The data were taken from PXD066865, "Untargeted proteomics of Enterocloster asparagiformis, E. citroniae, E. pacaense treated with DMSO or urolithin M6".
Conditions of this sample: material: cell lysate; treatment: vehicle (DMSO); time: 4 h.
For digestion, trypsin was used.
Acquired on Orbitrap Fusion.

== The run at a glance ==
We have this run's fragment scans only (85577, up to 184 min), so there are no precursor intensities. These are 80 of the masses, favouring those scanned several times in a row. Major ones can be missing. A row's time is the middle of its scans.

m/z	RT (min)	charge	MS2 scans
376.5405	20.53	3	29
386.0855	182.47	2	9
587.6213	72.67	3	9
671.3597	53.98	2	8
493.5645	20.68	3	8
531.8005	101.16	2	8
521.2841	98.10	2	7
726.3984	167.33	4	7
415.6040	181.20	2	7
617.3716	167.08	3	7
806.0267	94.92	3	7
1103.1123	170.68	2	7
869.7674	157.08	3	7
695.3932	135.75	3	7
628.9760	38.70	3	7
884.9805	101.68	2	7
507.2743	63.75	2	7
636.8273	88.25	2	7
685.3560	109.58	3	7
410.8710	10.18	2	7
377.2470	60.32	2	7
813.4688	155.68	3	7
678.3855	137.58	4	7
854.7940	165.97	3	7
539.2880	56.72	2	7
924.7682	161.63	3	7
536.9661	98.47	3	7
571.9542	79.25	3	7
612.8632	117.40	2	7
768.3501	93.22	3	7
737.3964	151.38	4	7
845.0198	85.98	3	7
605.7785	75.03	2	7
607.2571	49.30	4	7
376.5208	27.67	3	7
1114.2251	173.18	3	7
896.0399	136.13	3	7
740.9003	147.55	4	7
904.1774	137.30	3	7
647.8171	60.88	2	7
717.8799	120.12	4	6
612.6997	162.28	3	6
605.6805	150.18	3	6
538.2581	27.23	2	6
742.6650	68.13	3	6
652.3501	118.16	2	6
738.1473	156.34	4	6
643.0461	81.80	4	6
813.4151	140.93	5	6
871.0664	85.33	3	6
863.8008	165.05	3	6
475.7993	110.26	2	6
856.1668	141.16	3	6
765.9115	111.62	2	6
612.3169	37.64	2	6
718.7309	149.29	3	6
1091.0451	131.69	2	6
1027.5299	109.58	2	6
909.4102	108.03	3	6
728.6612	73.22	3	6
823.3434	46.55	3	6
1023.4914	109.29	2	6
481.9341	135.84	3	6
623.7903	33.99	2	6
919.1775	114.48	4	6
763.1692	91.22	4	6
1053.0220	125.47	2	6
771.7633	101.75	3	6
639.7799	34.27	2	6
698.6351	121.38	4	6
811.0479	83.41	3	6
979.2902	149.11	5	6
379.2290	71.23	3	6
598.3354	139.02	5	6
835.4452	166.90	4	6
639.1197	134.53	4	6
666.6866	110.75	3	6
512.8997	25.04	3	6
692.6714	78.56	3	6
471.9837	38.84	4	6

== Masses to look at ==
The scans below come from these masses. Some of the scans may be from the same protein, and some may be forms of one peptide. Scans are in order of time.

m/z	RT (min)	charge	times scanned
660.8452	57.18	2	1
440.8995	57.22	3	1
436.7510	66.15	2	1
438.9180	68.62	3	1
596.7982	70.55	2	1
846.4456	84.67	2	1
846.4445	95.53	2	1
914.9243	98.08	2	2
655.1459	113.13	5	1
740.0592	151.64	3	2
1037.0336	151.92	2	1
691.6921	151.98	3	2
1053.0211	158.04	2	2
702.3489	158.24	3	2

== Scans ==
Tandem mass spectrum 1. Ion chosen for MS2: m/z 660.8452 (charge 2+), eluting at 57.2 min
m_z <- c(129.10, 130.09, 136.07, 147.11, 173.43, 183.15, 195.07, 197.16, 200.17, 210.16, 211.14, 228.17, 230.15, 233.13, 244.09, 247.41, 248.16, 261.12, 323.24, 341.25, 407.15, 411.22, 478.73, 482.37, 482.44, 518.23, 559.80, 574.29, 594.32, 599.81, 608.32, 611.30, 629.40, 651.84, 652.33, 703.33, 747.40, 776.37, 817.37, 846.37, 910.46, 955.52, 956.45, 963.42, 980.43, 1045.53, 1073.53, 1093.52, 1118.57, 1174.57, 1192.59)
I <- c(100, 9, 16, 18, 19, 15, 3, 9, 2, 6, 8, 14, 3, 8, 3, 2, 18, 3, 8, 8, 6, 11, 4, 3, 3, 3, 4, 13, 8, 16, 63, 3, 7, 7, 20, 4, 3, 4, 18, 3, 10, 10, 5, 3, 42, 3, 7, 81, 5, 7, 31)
First choice: KVLYNEYYTK
Assignment confidence: high
Next best: none
Interpreted peaks: 129.10 is y1-H2O | 130.09 is y1-NH3 | 136.07 is Y immonium | 147.11 is y1 | 200.17 is a2 | 210.16 is b2-H2O | 211.14 is b2-NH3 | 228.17 is b2 | 230.15 is y2-H2O | 244.09 is int. NE | 248.16 is y2 | 323.24 is b3-H2O | 341.25 is b3 | 407.15 is int. YNE | 411.22 is y3 | 574.29 is y4 | 651.84 is precursor-H2O(2+) | 652.33 is precursor-NH3(2+) | 703.33 is y5 | 747.40 is b6 | 817.37 is y6 | 910.46 is b7 | 963.42 is y7-NH3 | 980.43 is y7 | 1045.53 is a8 | 1073.53 is b8 | 1093.52 is y8 | 1174.57 is b9 | 1192.59 is y9

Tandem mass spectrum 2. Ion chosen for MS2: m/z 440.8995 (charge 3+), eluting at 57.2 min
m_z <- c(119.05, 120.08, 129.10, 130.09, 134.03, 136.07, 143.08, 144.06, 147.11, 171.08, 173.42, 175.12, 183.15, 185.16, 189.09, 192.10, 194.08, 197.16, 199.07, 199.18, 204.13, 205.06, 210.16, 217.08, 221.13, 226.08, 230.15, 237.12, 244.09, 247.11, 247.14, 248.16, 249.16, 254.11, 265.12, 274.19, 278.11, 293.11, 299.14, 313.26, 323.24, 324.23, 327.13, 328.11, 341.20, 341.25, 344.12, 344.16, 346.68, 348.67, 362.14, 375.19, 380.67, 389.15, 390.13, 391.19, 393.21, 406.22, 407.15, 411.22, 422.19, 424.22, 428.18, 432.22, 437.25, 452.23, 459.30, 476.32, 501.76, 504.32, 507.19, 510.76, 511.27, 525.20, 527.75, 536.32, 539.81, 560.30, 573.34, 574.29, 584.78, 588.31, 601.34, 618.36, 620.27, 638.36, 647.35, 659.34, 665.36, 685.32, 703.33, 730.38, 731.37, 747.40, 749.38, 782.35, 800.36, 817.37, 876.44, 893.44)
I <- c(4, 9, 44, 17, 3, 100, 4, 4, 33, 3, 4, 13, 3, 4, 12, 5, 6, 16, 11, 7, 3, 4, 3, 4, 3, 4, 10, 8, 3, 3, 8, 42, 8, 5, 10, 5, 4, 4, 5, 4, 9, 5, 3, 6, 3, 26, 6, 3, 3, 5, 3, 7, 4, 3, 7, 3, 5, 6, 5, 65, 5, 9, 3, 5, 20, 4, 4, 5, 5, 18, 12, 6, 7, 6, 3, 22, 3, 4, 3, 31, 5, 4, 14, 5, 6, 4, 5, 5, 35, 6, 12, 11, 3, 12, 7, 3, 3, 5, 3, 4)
The same neutral mass as scan 1, at another charge and at about the same time. Shared peaks include that scan's b3, b6, y1, y2, y3, y4, y5 and y6.
First choice: KVLYNEYYTK
Assignment confidence: high
Next best: none
Interpreted peaks: 129.10 is y1-H2O | 130.09 is y1-NH3 | 136.07 is Y immonium | 147.11 is y1 | 210.16 is b2-H2O | 226.08 is int. NE-H2O | 230.15 is y2-H2O | 237.12 is int. YT-CO | 244.09 is int. NE | 247.11 is int. YT-H2O | 248.16 is y2 | 265.12 is int. YT | 278.11 is int. YN | 293.11 is int. EY | 299.14 is int. YY-CO | 313.26 is a3 | 323.24 is b3-H2O | 324.23 is b3-NH3 | 327.13 is int. YY | 341.25 is b3 | 389.15 is int. YNE-H2O | 393.21 is y3-H2O | 407.15 is int. YNE | 411.22 is y3 | 428.18 is int. YYT | 476.32 is a4 | 504.32 is b4 | 574.29 is y4 | 601.34 is b5-NH3 | 618.36 is b5 | 685.32 is y5-H2O | 703.33 is y5 | 730.38 is b6-NH3 | 747.40 is b6 | 817.37 is y6 | 893.44 is b7-NH3

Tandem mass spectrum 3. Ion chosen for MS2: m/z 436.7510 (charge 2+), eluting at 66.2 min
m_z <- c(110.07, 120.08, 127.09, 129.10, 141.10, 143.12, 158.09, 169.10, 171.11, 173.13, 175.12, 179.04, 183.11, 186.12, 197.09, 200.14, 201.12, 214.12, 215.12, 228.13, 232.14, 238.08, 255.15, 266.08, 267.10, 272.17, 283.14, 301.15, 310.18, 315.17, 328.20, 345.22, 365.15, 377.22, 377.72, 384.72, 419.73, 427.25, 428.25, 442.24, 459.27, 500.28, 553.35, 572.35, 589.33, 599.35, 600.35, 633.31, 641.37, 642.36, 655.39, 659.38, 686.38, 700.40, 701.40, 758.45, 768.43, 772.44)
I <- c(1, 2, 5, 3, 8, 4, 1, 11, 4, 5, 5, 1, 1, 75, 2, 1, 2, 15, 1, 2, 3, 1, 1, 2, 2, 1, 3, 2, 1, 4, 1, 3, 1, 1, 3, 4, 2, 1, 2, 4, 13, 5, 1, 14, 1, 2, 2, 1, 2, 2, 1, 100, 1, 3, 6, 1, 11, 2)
First choice: NVSINLGR
Assignment confidence: high
Next best: none
Interpreted peaks: 143.12 is int. LG-CO | 158.09 is y1-NH3 | 171.11 is int. LG | 173.13 is int. SI-CO | 175.12 is y1 | 183.11 is int. SI-H2O | 186.12 is a2 | 197.09 is b2-NH3 | 200.14 is int. IN-CO | 201.12 is int. SI | 214.12 is b2 | 228.13 is int. IN | 232.14 is y2 | 283.14 is b3-H2O | 301.15 is b3 | 315.17 is int. SIN | 328.20 is y3-NH3 | 345.22 is y3 | 428.25 is int. SINL | 442.24 is y4-NH3 | 459.27 is y4 | 572.35 is y5 | 642.36 is y6-NH3 | 659.38 is y6 | 758.45 is y7

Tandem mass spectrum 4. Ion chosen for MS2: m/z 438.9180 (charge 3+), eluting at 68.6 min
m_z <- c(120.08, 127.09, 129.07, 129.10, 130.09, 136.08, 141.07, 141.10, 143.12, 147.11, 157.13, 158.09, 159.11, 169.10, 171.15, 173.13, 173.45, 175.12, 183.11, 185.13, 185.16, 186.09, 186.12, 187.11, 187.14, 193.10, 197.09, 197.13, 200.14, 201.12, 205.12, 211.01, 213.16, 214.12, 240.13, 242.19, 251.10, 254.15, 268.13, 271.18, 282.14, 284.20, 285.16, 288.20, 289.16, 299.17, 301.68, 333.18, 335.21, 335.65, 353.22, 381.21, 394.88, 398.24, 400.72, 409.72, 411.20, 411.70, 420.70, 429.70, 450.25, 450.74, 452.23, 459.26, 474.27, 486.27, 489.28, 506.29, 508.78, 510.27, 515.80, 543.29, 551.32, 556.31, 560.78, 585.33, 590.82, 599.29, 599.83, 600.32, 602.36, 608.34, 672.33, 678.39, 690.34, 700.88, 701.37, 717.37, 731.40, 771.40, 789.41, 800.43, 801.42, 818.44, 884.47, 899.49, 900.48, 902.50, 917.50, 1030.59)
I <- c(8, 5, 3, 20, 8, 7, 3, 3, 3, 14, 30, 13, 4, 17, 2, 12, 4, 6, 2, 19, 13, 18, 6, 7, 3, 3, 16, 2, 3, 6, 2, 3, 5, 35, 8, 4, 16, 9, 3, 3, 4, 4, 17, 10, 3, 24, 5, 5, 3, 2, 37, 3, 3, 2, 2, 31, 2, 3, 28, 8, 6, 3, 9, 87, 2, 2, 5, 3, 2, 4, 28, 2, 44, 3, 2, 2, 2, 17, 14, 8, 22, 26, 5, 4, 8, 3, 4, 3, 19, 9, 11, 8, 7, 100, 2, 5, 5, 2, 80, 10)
First choice: VNAIVSELRGEK
Assignment confidence: high
Next best: none
Interpreted peaks: 129.10 is y1-H2O | 130.09 is y1-NH3 | 147.11 is y1 | 157.13 is int. AI-CO | 158.09 is int. NA-CO | 159.11 is int. VS-CO | 169.10 is int. VS-H2O | 185.13 is int. AI | 185.16 is int. IV-CO | 186.09 is int. NA | 186.12 is a2 | 187.11 is int. VS | 197.09 is b2-NH3 | 213.16 is int. IV | 214.12 is b2 | 268.13 is b3-NH3 | 284.20 is int. AIV | 285.16 is b3 | 299.17 is int. NAI | 301.68 is y5(2+) | 333.18 is y3 | 381.21 is b4-NH3 | 398.24 is b4 | 400.72 is y7-H2O(2+) | 409.72 is y7(2+) | 450.25 is y8-H2O(2+) | 450.74 is y8-NH3(2+) | 459.26 is y8(2+) | 486.27 is int. SELR | 489.28 is y4 | 515.80 is y9(2+) | 551.32 is y10(2+) | 585.33 is y5-NH3 | 599.83 is y11-NH3(2+) | 602.36 is y5 | 608.34 is y11(2+) | 731.40 is y6 | 800.43 is y7-H2O | 801.42 is y7-NH3 | 818.44 is y7 | 899.49 is y8-H2O | 900.48 is y8-NH3 | 917.50 is y8 | 1030.59 is y9

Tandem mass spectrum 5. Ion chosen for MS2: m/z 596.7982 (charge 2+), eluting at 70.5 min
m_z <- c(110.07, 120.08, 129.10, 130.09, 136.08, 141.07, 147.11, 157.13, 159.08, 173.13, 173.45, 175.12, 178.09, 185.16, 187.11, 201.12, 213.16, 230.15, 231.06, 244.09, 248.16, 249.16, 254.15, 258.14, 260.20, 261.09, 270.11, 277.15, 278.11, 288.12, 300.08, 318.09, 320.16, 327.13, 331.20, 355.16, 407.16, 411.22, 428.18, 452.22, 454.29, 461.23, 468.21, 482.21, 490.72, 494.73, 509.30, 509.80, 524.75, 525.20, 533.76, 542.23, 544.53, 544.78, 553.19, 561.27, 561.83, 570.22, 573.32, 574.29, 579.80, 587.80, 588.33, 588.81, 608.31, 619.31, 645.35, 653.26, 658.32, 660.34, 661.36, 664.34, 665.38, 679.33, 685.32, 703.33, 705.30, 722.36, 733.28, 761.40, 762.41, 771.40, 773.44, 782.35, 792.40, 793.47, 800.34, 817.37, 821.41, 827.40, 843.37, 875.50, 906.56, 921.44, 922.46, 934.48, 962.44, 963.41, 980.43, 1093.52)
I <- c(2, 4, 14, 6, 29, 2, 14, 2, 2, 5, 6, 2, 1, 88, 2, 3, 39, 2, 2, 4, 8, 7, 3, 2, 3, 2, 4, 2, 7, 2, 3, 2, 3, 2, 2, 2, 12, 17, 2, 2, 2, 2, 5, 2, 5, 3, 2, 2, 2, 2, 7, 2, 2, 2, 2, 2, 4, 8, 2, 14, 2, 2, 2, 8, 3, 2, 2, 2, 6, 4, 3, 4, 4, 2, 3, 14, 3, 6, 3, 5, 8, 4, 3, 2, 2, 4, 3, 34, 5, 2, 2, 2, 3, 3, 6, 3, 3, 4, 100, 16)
Against scan 1, this peptide measures about 128.09 Da lighter. Shared peaks include that scan's y1, y2, y3, y4, y5, y6, y7 and y8. Moved by the same mass: that scan's b3 to 213.16 (b2 here), b6 to 619.31 (b5 here).
First choice: VLYNEYYTK
Assignment confidence: high
Next best: none
Interpreted peaks: 129.10 is y1-H2O | 130.09 is y1-NH3 | 136.08 is Y immonium | 147.11 is y1 | 185.16 is a2 | 213.16 is b2 | 230.15 is y2-H2O | 244.09 is int. NE | 248.16 is y2 | 249.16 is int. LY-CO | 277.15 is int. LY | 278.11 is int. YN | 327.13 is int. YY | 407.16 is int. YNE | 411.22 is y3 | 428.18 is int. YYT | 482.21 is y7-NH3(2+) | 490.72 is y7(2+) | 570.22 is int. YNEY | 574.29 is y4 | 619.31 is b5 | 685.32 is y5-H2O | 703.33 is y5 | 800.34 is y6-NH3 | 817.37 is y6 | 963.41 is y7-NH3 | 980.43 is y7 | 1093.52 is y8

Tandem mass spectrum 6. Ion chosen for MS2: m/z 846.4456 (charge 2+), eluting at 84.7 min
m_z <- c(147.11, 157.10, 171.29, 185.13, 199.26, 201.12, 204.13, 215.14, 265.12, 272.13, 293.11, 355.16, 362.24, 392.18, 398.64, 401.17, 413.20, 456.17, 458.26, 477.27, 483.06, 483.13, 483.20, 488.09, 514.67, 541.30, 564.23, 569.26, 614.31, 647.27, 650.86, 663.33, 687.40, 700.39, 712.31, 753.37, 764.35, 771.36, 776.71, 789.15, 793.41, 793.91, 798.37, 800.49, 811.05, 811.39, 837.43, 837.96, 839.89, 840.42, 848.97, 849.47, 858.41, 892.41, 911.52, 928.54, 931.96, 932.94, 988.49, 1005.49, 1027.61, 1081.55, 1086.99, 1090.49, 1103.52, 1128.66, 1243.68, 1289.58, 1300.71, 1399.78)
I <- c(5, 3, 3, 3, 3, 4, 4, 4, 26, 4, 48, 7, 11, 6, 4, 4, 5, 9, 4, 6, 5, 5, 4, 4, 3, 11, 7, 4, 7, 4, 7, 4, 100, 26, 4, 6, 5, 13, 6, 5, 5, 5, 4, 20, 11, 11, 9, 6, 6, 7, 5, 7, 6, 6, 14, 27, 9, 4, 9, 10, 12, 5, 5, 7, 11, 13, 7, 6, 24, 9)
First choice: YEVGDTVQIPLDSKK
Assignment confidence: high
Next best: none
Interpreted peaks: 147.11 is y1 | 157.10 is int. VG | 201.12 is int. TV | 265.12 is a2 | 272.13 is int. VGD | 293.11 is b2 | 362.24 is y3 | 392.18 is b3 | 401.17 is int. EVGD | 413.20 is int. PLDS | 477.27 is y4 | 541.30 is int. PLDSK | 564.23 is b5 | 647.27 is b6-H2O | 650.86 is y12(2+) | 687.40 is y6 | 700.39 is y13(2+) | 764.35 is b7 | 800.49 is y7 | 837.43 is precursor-H2O(2+) | 892.41 is b8 | 911.52 is y8-NH3 | 928.54 is y8 | 1005.49 is b9 | 1027.61 is y9 | 1128.66 is y10 | 1243.68 is y11 | 1300.71 is y12 | 1399.78 is y13

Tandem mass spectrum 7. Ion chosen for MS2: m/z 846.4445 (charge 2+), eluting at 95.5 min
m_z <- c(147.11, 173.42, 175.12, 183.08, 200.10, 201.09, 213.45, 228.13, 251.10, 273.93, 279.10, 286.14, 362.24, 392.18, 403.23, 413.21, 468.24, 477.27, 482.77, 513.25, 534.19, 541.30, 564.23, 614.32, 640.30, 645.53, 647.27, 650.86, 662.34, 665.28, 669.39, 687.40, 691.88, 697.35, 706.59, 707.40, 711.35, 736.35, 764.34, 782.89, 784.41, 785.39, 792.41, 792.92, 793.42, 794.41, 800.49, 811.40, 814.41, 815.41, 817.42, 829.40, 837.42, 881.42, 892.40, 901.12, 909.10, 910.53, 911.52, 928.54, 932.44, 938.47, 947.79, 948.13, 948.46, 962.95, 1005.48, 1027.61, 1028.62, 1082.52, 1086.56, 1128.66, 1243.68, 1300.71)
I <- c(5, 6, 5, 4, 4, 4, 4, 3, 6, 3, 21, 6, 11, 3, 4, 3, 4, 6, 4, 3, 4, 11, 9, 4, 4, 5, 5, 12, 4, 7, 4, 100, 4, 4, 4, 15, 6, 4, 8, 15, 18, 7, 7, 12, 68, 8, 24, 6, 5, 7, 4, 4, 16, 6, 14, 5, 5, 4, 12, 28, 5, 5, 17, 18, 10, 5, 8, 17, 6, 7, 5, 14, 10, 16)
First choice: YDLGDTVQIPLDSKK
Assignment confidence: high
Next best: none
Interpreted peaks: 147.11 is y1 | 228.13 is int. VQ | 251.10 is a2 | 279.10 is b2 | 286.14 is int. DLG | 362.24 is y3 | 392.18 is b3 | 477.27 is y4 | 541.30 is int. PLDSK | 564.23 is b5 | 647.27 is b6-H2O | 650.86 is y12(2+) | 665.28 is b6 | 669.39 is y6-H2O | 687.40 is y6 | 707.40 is y13(2+) | 736.35 is a7 | 764.34 is b7 | 800.49 is y7 | 892.40 is b8 | 910.53 is y8-H2O | 911.52 is y8-NH3 | 928.54 is y8 | 1005.48 is b9 | 1027.61 is y9 | 1128.66 is y10 | 1243.68 is y11 | 1300.71 is y12

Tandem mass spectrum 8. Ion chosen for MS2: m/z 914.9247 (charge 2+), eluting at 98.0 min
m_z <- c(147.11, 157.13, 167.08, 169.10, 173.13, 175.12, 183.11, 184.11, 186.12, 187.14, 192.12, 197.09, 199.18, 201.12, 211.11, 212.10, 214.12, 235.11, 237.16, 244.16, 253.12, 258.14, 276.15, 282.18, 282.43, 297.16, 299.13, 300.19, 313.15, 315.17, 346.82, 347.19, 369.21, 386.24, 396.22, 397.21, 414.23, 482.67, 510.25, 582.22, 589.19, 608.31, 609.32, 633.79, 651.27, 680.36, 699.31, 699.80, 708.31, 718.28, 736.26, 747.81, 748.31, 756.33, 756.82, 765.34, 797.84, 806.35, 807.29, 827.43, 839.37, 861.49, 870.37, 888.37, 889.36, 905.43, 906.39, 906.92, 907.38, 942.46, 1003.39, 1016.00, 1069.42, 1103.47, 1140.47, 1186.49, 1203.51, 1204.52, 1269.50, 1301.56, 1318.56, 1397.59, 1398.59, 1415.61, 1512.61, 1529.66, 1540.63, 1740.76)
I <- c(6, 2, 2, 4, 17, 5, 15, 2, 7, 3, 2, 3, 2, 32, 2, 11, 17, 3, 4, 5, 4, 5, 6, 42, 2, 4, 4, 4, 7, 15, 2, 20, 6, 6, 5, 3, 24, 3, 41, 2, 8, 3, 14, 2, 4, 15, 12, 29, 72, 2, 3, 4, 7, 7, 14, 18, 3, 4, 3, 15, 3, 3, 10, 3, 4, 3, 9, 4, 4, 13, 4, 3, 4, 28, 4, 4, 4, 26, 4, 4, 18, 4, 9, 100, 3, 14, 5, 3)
First choice: VTVNPNTC[+58.0055]DFAVYAEK
Assignment confidence: fairly high
Next best: none
Interpreted peaks: 147.11 is y1 | 173.13 is a2 | 183.11 is b2-H2O | 184.11 is int. NP-CO | 186.12 is int. VN-CO | 201.12 is b2 | 212.10 is int. NP | 214.12 is int. VN | 235.11 is int. YA | 258.14 is y2-H2O | 276.15 is y2 | 282.18 is b3-H2O | 297.16 is int. TVN-H2O | 300.19 is b3 | 313.15 is int. PNT | 315.17 is int. TVN | 347.19 is y3 | 386.24 is a4 | 396.22 is b4-H2O | 397.21 is b4-NH3 | 414.23 is b4 | 510.25 is y4 | 589.19 is int. PNTC[+58.0055]D | 609.32 is y5 | 651.27 is y11-NH3(2+) | 680.36 is y6 | 699.31 is y12-H2O(2+) | 699.80 is y12-NH3(2+) | 708.31 is y12(2+) | 736.26 is int. PNTC[+58.0055]DF | 756.33 is y13-H2O(2+) | 756.82 is y13-NH3(2+) | 765.34 is y13(2+) | 806.35 is y14-NH3(2+) | 827.43 is y7 | 870.37 is b8-NH3 | 942.46 is y8 | 1103.47 is y9 | 1204.52 is y10 | 1318.56 is y11 | 1397.59 is y12-H2O | 1398.59 is y12-NH3 | 1415.61 is y12 | 1529.66 is y13

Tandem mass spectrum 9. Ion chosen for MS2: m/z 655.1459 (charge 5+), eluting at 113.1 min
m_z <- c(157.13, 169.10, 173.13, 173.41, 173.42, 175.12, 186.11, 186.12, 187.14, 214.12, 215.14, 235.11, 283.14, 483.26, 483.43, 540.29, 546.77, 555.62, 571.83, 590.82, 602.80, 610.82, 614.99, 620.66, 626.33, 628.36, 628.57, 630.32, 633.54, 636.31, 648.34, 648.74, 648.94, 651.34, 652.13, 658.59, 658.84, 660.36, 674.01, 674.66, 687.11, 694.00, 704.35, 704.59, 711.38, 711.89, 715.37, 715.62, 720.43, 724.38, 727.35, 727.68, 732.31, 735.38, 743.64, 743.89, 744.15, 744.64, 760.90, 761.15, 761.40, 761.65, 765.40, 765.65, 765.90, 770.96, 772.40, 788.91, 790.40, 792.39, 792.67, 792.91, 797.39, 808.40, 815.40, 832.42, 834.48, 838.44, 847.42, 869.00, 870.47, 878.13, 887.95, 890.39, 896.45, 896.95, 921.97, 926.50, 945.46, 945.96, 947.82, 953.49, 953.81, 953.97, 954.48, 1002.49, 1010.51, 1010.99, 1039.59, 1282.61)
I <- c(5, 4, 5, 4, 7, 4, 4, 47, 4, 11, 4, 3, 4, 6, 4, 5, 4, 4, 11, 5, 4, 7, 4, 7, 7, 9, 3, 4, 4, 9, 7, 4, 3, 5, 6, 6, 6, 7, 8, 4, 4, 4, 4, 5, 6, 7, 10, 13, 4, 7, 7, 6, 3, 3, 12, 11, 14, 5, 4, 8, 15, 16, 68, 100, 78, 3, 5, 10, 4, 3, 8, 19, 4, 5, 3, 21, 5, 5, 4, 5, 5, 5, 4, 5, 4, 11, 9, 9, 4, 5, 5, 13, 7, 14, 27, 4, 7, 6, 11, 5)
First choice: NVSINLGRVDAILNESEQVKGETFRPTER
Assignment confidence: fairly high
Next best: none
Interpreted peaks: 175.12 is y1 | 186.12 is a2 | 214.12 is b2 | 283.14 is b3-H2O | 483.26 is y12(3+) | 546.77 is y9(2+) | 610.82 is y10(2+) | 636.31 is y16(3+) | 660.36 is y11(2+) | 674.01 is y17(3+) | 715.37 is y12-H2O(2+) | 724.38 is y12(2+) | 735.38 is y19(3+) | 788.91 is y13(2+) | 832.42 is y14(2+) | 887.95 is y15-H2O(2+) | 896.95 is y15(2+) | 945.46 is y16-NH3(2+) | 945.96 is y16-NH3(2+) iso1 | 953.49 is y25(3+) | 953.97 is y16(2+) | 954.48 is y16(2+) iso1 | 1010.51 is y17(2+)

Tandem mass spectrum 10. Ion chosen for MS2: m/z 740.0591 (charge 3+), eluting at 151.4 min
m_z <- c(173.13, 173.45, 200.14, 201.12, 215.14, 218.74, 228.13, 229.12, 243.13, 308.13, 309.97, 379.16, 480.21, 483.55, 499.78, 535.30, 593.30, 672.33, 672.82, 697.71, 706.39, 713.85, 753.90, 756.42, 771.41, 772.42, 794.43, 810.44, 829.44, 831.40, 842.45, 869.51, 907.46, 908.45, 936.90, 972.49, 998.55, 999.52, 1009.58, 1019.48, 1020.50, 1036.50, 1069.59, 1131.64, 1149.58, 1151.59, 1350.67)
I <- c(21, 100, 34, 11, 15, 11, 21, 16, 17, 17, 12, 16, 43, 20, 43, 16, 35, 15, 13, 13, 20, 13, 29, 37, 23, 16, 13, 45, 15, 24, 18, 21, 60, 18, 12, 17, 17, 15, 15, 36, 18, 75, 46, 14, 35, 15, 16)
First choice: NIAKDTLIEAIENSLLTAC[+58.0055]K
Assignment confidence: fairly high
Next best: none
Interpreted peaks: 173.13 is int. SL-CO | 200.14 is a2 | 201.12 is int. SL | 215.14 is int. TL | 228.13 is b2 | 243.13 is int. IE | 308.13 is y2 | 379.16 is y3 | 480.21 is y4 | 499.78 is b9(2+) | 535.30 is b10(2+) | 593.30 is y5 | 706.39 is y6 | 756.42 is b7 | 869.51 is b8 | 907.46 is y8 | 998.55 is b9 | 1019.48 is y9-NH3 | 1036.50 is y9 | 1069.59 is b10 | 1149.58 is y10

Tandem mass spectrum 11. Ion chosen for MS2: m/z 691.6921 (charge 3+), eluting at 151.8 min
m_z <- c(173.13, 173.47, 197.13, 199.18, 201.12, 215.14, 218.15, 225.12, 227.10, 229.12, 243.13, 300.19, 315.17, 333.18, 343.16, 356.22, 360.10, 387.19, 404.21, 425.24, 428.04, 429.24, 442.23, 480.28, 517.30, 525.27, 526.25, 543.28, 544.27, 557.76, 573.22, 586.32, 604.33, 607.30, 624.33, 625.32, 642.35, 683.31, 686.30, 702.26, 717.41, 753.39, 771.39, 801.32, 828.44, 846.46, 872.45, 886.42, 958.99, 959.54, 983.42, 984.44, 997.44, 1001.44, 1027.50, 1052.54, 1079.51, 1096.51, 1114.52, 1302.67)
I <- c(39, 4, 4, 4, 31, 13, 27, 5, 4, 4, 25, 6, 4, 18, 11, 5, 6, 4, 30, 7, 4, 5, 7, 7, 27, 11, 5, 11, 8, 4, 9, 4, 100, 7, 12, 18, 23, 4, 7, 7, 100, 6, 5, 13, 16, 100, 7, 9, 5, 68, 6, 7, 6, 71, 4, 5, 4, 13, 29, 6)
First choice: TVVENVEDDILEISLADAK
Assignment confidence: high
Next best: none
Interpreted peaks: 173.13 is a2 | 201.12 is b2 | 215.14 is int. LE-CO | 218.15 is y2 | 225.12 is int. LE-H2O | 229.12 is int. VE | 243.13 is int. LE | 300.19 is b3 | 315.17 is y3-H2O | 333.18 is y3 | 343.16 is int. VEN | 356.22 is int. ILE | 360.10 is int. EDD | 387.19 is y4-NH3 | 404.21 is y4 | 442.23 is int. VVEN | 480.28 is y9(2+) | 517.30 is y5 | 525.27 is b5-H2O | 526.25 is b5-NH3 | 543.28 is b5 | 586.32 is y6-H2O | 604.33 is y6 | 624.33 is b6-H2O | 625.32 is b6-NH3 | 642.35 is b6 | 717.41 is y7 | 753.39 is b7-H2O | 771.39 is b7 | 828.44 is y8-H2O | 846.46 is y8 | 886.42 is b8 | 959.54 is y9 | 1001.44 is b9 | 1096.51 is b10-H2O | 1114.52 is b10 | 1302.67 is y12

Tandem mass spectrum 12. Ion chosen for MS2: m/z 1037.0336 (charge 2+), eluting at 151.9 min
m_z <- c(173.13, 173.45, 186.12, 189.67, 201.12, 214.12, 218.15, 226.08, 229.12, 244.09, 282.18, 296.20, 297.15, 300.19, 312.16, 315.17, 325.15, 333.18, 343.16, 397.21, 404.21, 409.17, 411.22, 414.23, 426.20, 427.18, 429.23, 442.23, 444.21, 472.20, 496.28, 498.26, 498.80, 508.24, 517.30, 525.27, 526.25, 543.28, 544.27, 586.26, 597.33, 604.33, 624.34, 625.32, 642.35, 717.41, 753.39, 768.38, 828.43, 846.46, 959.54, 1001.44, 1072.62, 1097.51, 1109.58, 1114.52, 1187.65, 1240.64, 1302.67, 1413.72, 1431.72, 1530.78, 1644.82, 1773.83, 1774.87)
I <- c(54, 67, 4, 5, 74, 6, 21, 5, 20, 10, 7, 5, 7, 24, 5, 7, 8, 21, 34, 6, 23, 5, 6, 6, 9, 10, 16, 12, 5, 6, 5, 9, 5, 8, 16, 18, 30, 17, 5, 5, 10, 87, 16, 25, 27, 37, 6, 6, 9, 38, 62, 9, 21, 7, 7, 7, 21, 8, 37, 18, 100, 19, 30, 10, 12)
Same neutral mass as scan 11, at another charge and at about the same time. Shared peaks include scan 11's y3, y4, y5, y6, y7, y8, y9 and y12.
First choice: TVVENVEDDILEISLADAK
Assignment confidence: high
Next best: none
Interpreted peaks: 173.13 is a2 | 186.12 is int. NV-CO | 201.12 is b2 | 214.12 is int. NV | 218.15 is y2 | 226.08 is int. EN-H2O | 229.12 is int. VE | 244.09 is int. EN | 282.18 is b3-H2O | 300.19 is b3 | 315.17 is y3-H2O | 325.15 is int. VEN-H2O | 333.18 is y3 | 343.16 is int. VEN | 404.21 is y4 | 411.22 is b4-H2O | 429.23 is b4 | 442.23 is int. VVEN | 472.20 is int. ENVE | 517.30 is y5 | 525.27 is b5-H2O | 526.25 is b5-NH3 | 543.28 is b5 | 604.33 is y6 | 624.34 is b6-H2O | 625.32 is b6-NH3 | 642.35 is b6 | 717.41 is y7 | 846.46 is y8 | 959.54 is y9 | 1001.44 is b9 | 1072.62 is y10 | 1097.51 is b10-NH3 | 1114.52 is b10 | 1187.65 is y11 | 1302.67 is y12 | 1413.72 is y13-H2O | 1431.72 is y13 | 1530.78 is y14 | 1644.82 is y15

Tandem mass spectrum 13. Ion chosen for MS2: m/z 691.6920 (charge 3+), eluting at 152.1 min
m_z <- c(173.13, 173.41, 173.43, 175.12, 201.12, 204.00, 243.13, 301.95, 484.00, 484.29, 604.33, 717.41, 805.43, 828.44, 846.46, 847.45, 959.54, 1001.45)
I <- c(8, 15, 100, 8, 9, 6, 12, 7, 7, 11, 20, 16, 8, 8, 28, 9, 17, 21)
Same precursor as scan 11 and at about the same time. Shared peaks include that scan's b2, b9, y6, y7, y8 and y9.
First choice: TVVENVEDDILEISLADAK
Assignment confidence: fairly high
Next best: none
Interpreted peaks: 173.13 is a2 | 201.12 is b2 | 243.13 is int. LE | 604.33 is y6 | 717.41 is y7 | 828.44 is y8-H2O | 846.46 is y8 | 959.54 is y9 | 1001.45 is b9

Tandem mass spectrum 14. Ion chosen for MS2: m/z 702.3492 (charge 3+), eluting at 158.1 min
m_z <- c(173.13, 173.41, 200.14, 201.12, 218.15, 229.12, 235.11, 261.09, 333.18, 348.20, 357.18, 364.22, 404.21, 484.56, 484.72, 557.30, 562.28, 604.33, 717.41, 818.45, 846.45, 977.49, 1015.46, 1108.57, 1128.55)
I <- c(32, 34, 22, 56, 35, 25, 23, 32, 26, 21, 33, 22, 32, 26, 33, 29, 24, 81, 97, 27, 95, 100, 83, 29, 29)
First choice: TVVEQVEDDIMEISLADAK
Assignment confidence: high
Next best: none
Interpreted peaks: 173.13 is a2 | 200.14 is y2-H2O | 201.12 is b2 | 218.15 is y2 | 229.12 is int. VE | 261.09 is int. ME | 333.18 is y3 | 357.18 is int. VEQ | 404.21 is y4 | 557.30 is b5 | 604.33 is y6 | 717.41 is y7 | 846.45 is y8 | 977.49 is y9 | 1015.46 is b9 | 1128.55 is b10

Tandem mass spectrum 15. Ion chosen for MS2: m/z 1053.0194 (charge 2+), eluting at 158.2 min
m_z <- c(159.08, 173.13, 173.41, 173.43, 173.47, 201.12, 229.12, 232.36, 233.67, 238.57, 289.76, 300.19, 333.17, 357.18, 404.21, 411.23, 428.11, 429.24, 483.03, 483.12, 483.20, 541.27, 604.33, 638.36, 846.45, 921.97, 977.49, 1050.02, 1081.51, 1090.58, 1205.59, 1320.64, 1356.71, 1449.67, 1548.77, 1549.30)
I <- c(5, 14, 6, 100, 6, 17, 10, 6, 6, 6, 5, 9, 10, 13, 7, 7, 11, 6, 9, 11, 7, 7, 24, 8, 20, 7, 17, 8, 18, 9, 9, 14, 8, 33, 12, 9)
Same neutral mass as scan 14, at another charge and at about the same time. The peaks in common include scan 14's b2, y3, y4, y6, y8 and y9.
First choice: TVVEQVEDDIMEISLADAK
Assignment confidence: high
Next best: none
Interpreted peaks: 173.13 is a2 | 201.12 is b2 | 229.12 is int. VE | 300.19 is b3 | 333.17 is y3 | 357.18 is int. VEQ | 404.21 is y4 | 411.23 is b4-H2O | 429.24 is b4 | 604.33 is y6 | 638.36 is b6-H2O | 846.45 is y8 | 977.49 is y9 | 1090.58 is y10 | 1205.59 is y11 | 1320.64 is y12 | 1449.67 is y13 | 1548.77 is y14

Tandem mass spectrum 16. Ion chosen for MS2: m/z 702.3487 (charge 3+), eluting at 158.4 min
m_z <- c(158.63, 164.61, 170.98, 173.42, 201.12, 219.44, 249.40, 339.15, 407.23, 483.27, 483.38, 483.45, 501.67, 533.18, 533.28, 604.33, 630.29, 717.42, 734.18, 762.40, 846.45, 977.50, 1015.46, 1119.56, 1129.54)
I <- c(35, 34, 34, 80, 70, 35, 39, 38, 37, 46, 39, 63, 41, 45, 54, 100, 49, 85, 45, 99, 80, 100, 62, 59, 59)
Same neutral mass as scan 15, in a different charge state and at about the same time. The peaks in common include that scan's b2, y6, y8 and y9.
First choice: TVVEQVEDDIMEISLADAK
Assignment confidence: fairly high
Next best: none
Interpreted peaks: 201.12 is b2 | 604.33 is y6 | 717.42 is y7 | 846.45 is y8 | 977.50 is y9 | 1015.46 is b9

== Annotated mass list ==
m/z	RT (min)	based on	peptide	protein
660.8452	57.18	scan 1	KVLYNEYYTK	nusA
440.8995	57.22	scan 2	KVLYNEYYTK	nusA
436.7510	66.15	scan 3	NVSINLGR	nusA
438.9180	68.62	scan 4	VNAIVSELRGEK	a variant or close relative of nusA
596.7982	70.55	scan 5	VLYNEYYTK	nusA
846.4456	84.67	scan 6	YEVGDTVQIPLDSKK	nusA
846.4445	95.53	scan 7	YDLGDTVQIPLDSKK	a variant or close relative of nusA
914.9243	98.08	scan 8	VTVNPNTC[+58.0055]DFAVYAEK	nusA
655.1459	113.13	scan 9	NVSINLGRVDAILNESEQVKGETFRPTER	nusA
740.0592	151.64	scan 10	NIAKDTLIEAIENSLLTAC[+58.0055]K	nusA
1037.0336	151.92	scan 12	TVVENVEDDILEISLADAK	nusA
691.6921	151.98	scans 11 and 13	TVVENVEDDILEISLADAK	nusA
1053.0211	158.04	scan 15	TVVEQVEDDIMEISLADAK	a variant or close relative of nusA
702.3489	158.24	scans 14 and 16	TVVEQVEDDIMEISLADAK	a variant or close relative of nusA

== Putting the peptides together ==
- Scans 1, 2, 3, 4, 5, 6, 7, 8, 9, 10, 11, 12, 13, 14, 15 and 16: 11 peptides of Transcription termination/antitermination protein NusA (nusA, A0A3E2VD11, Enterocloster citroniae) or of its close relatives.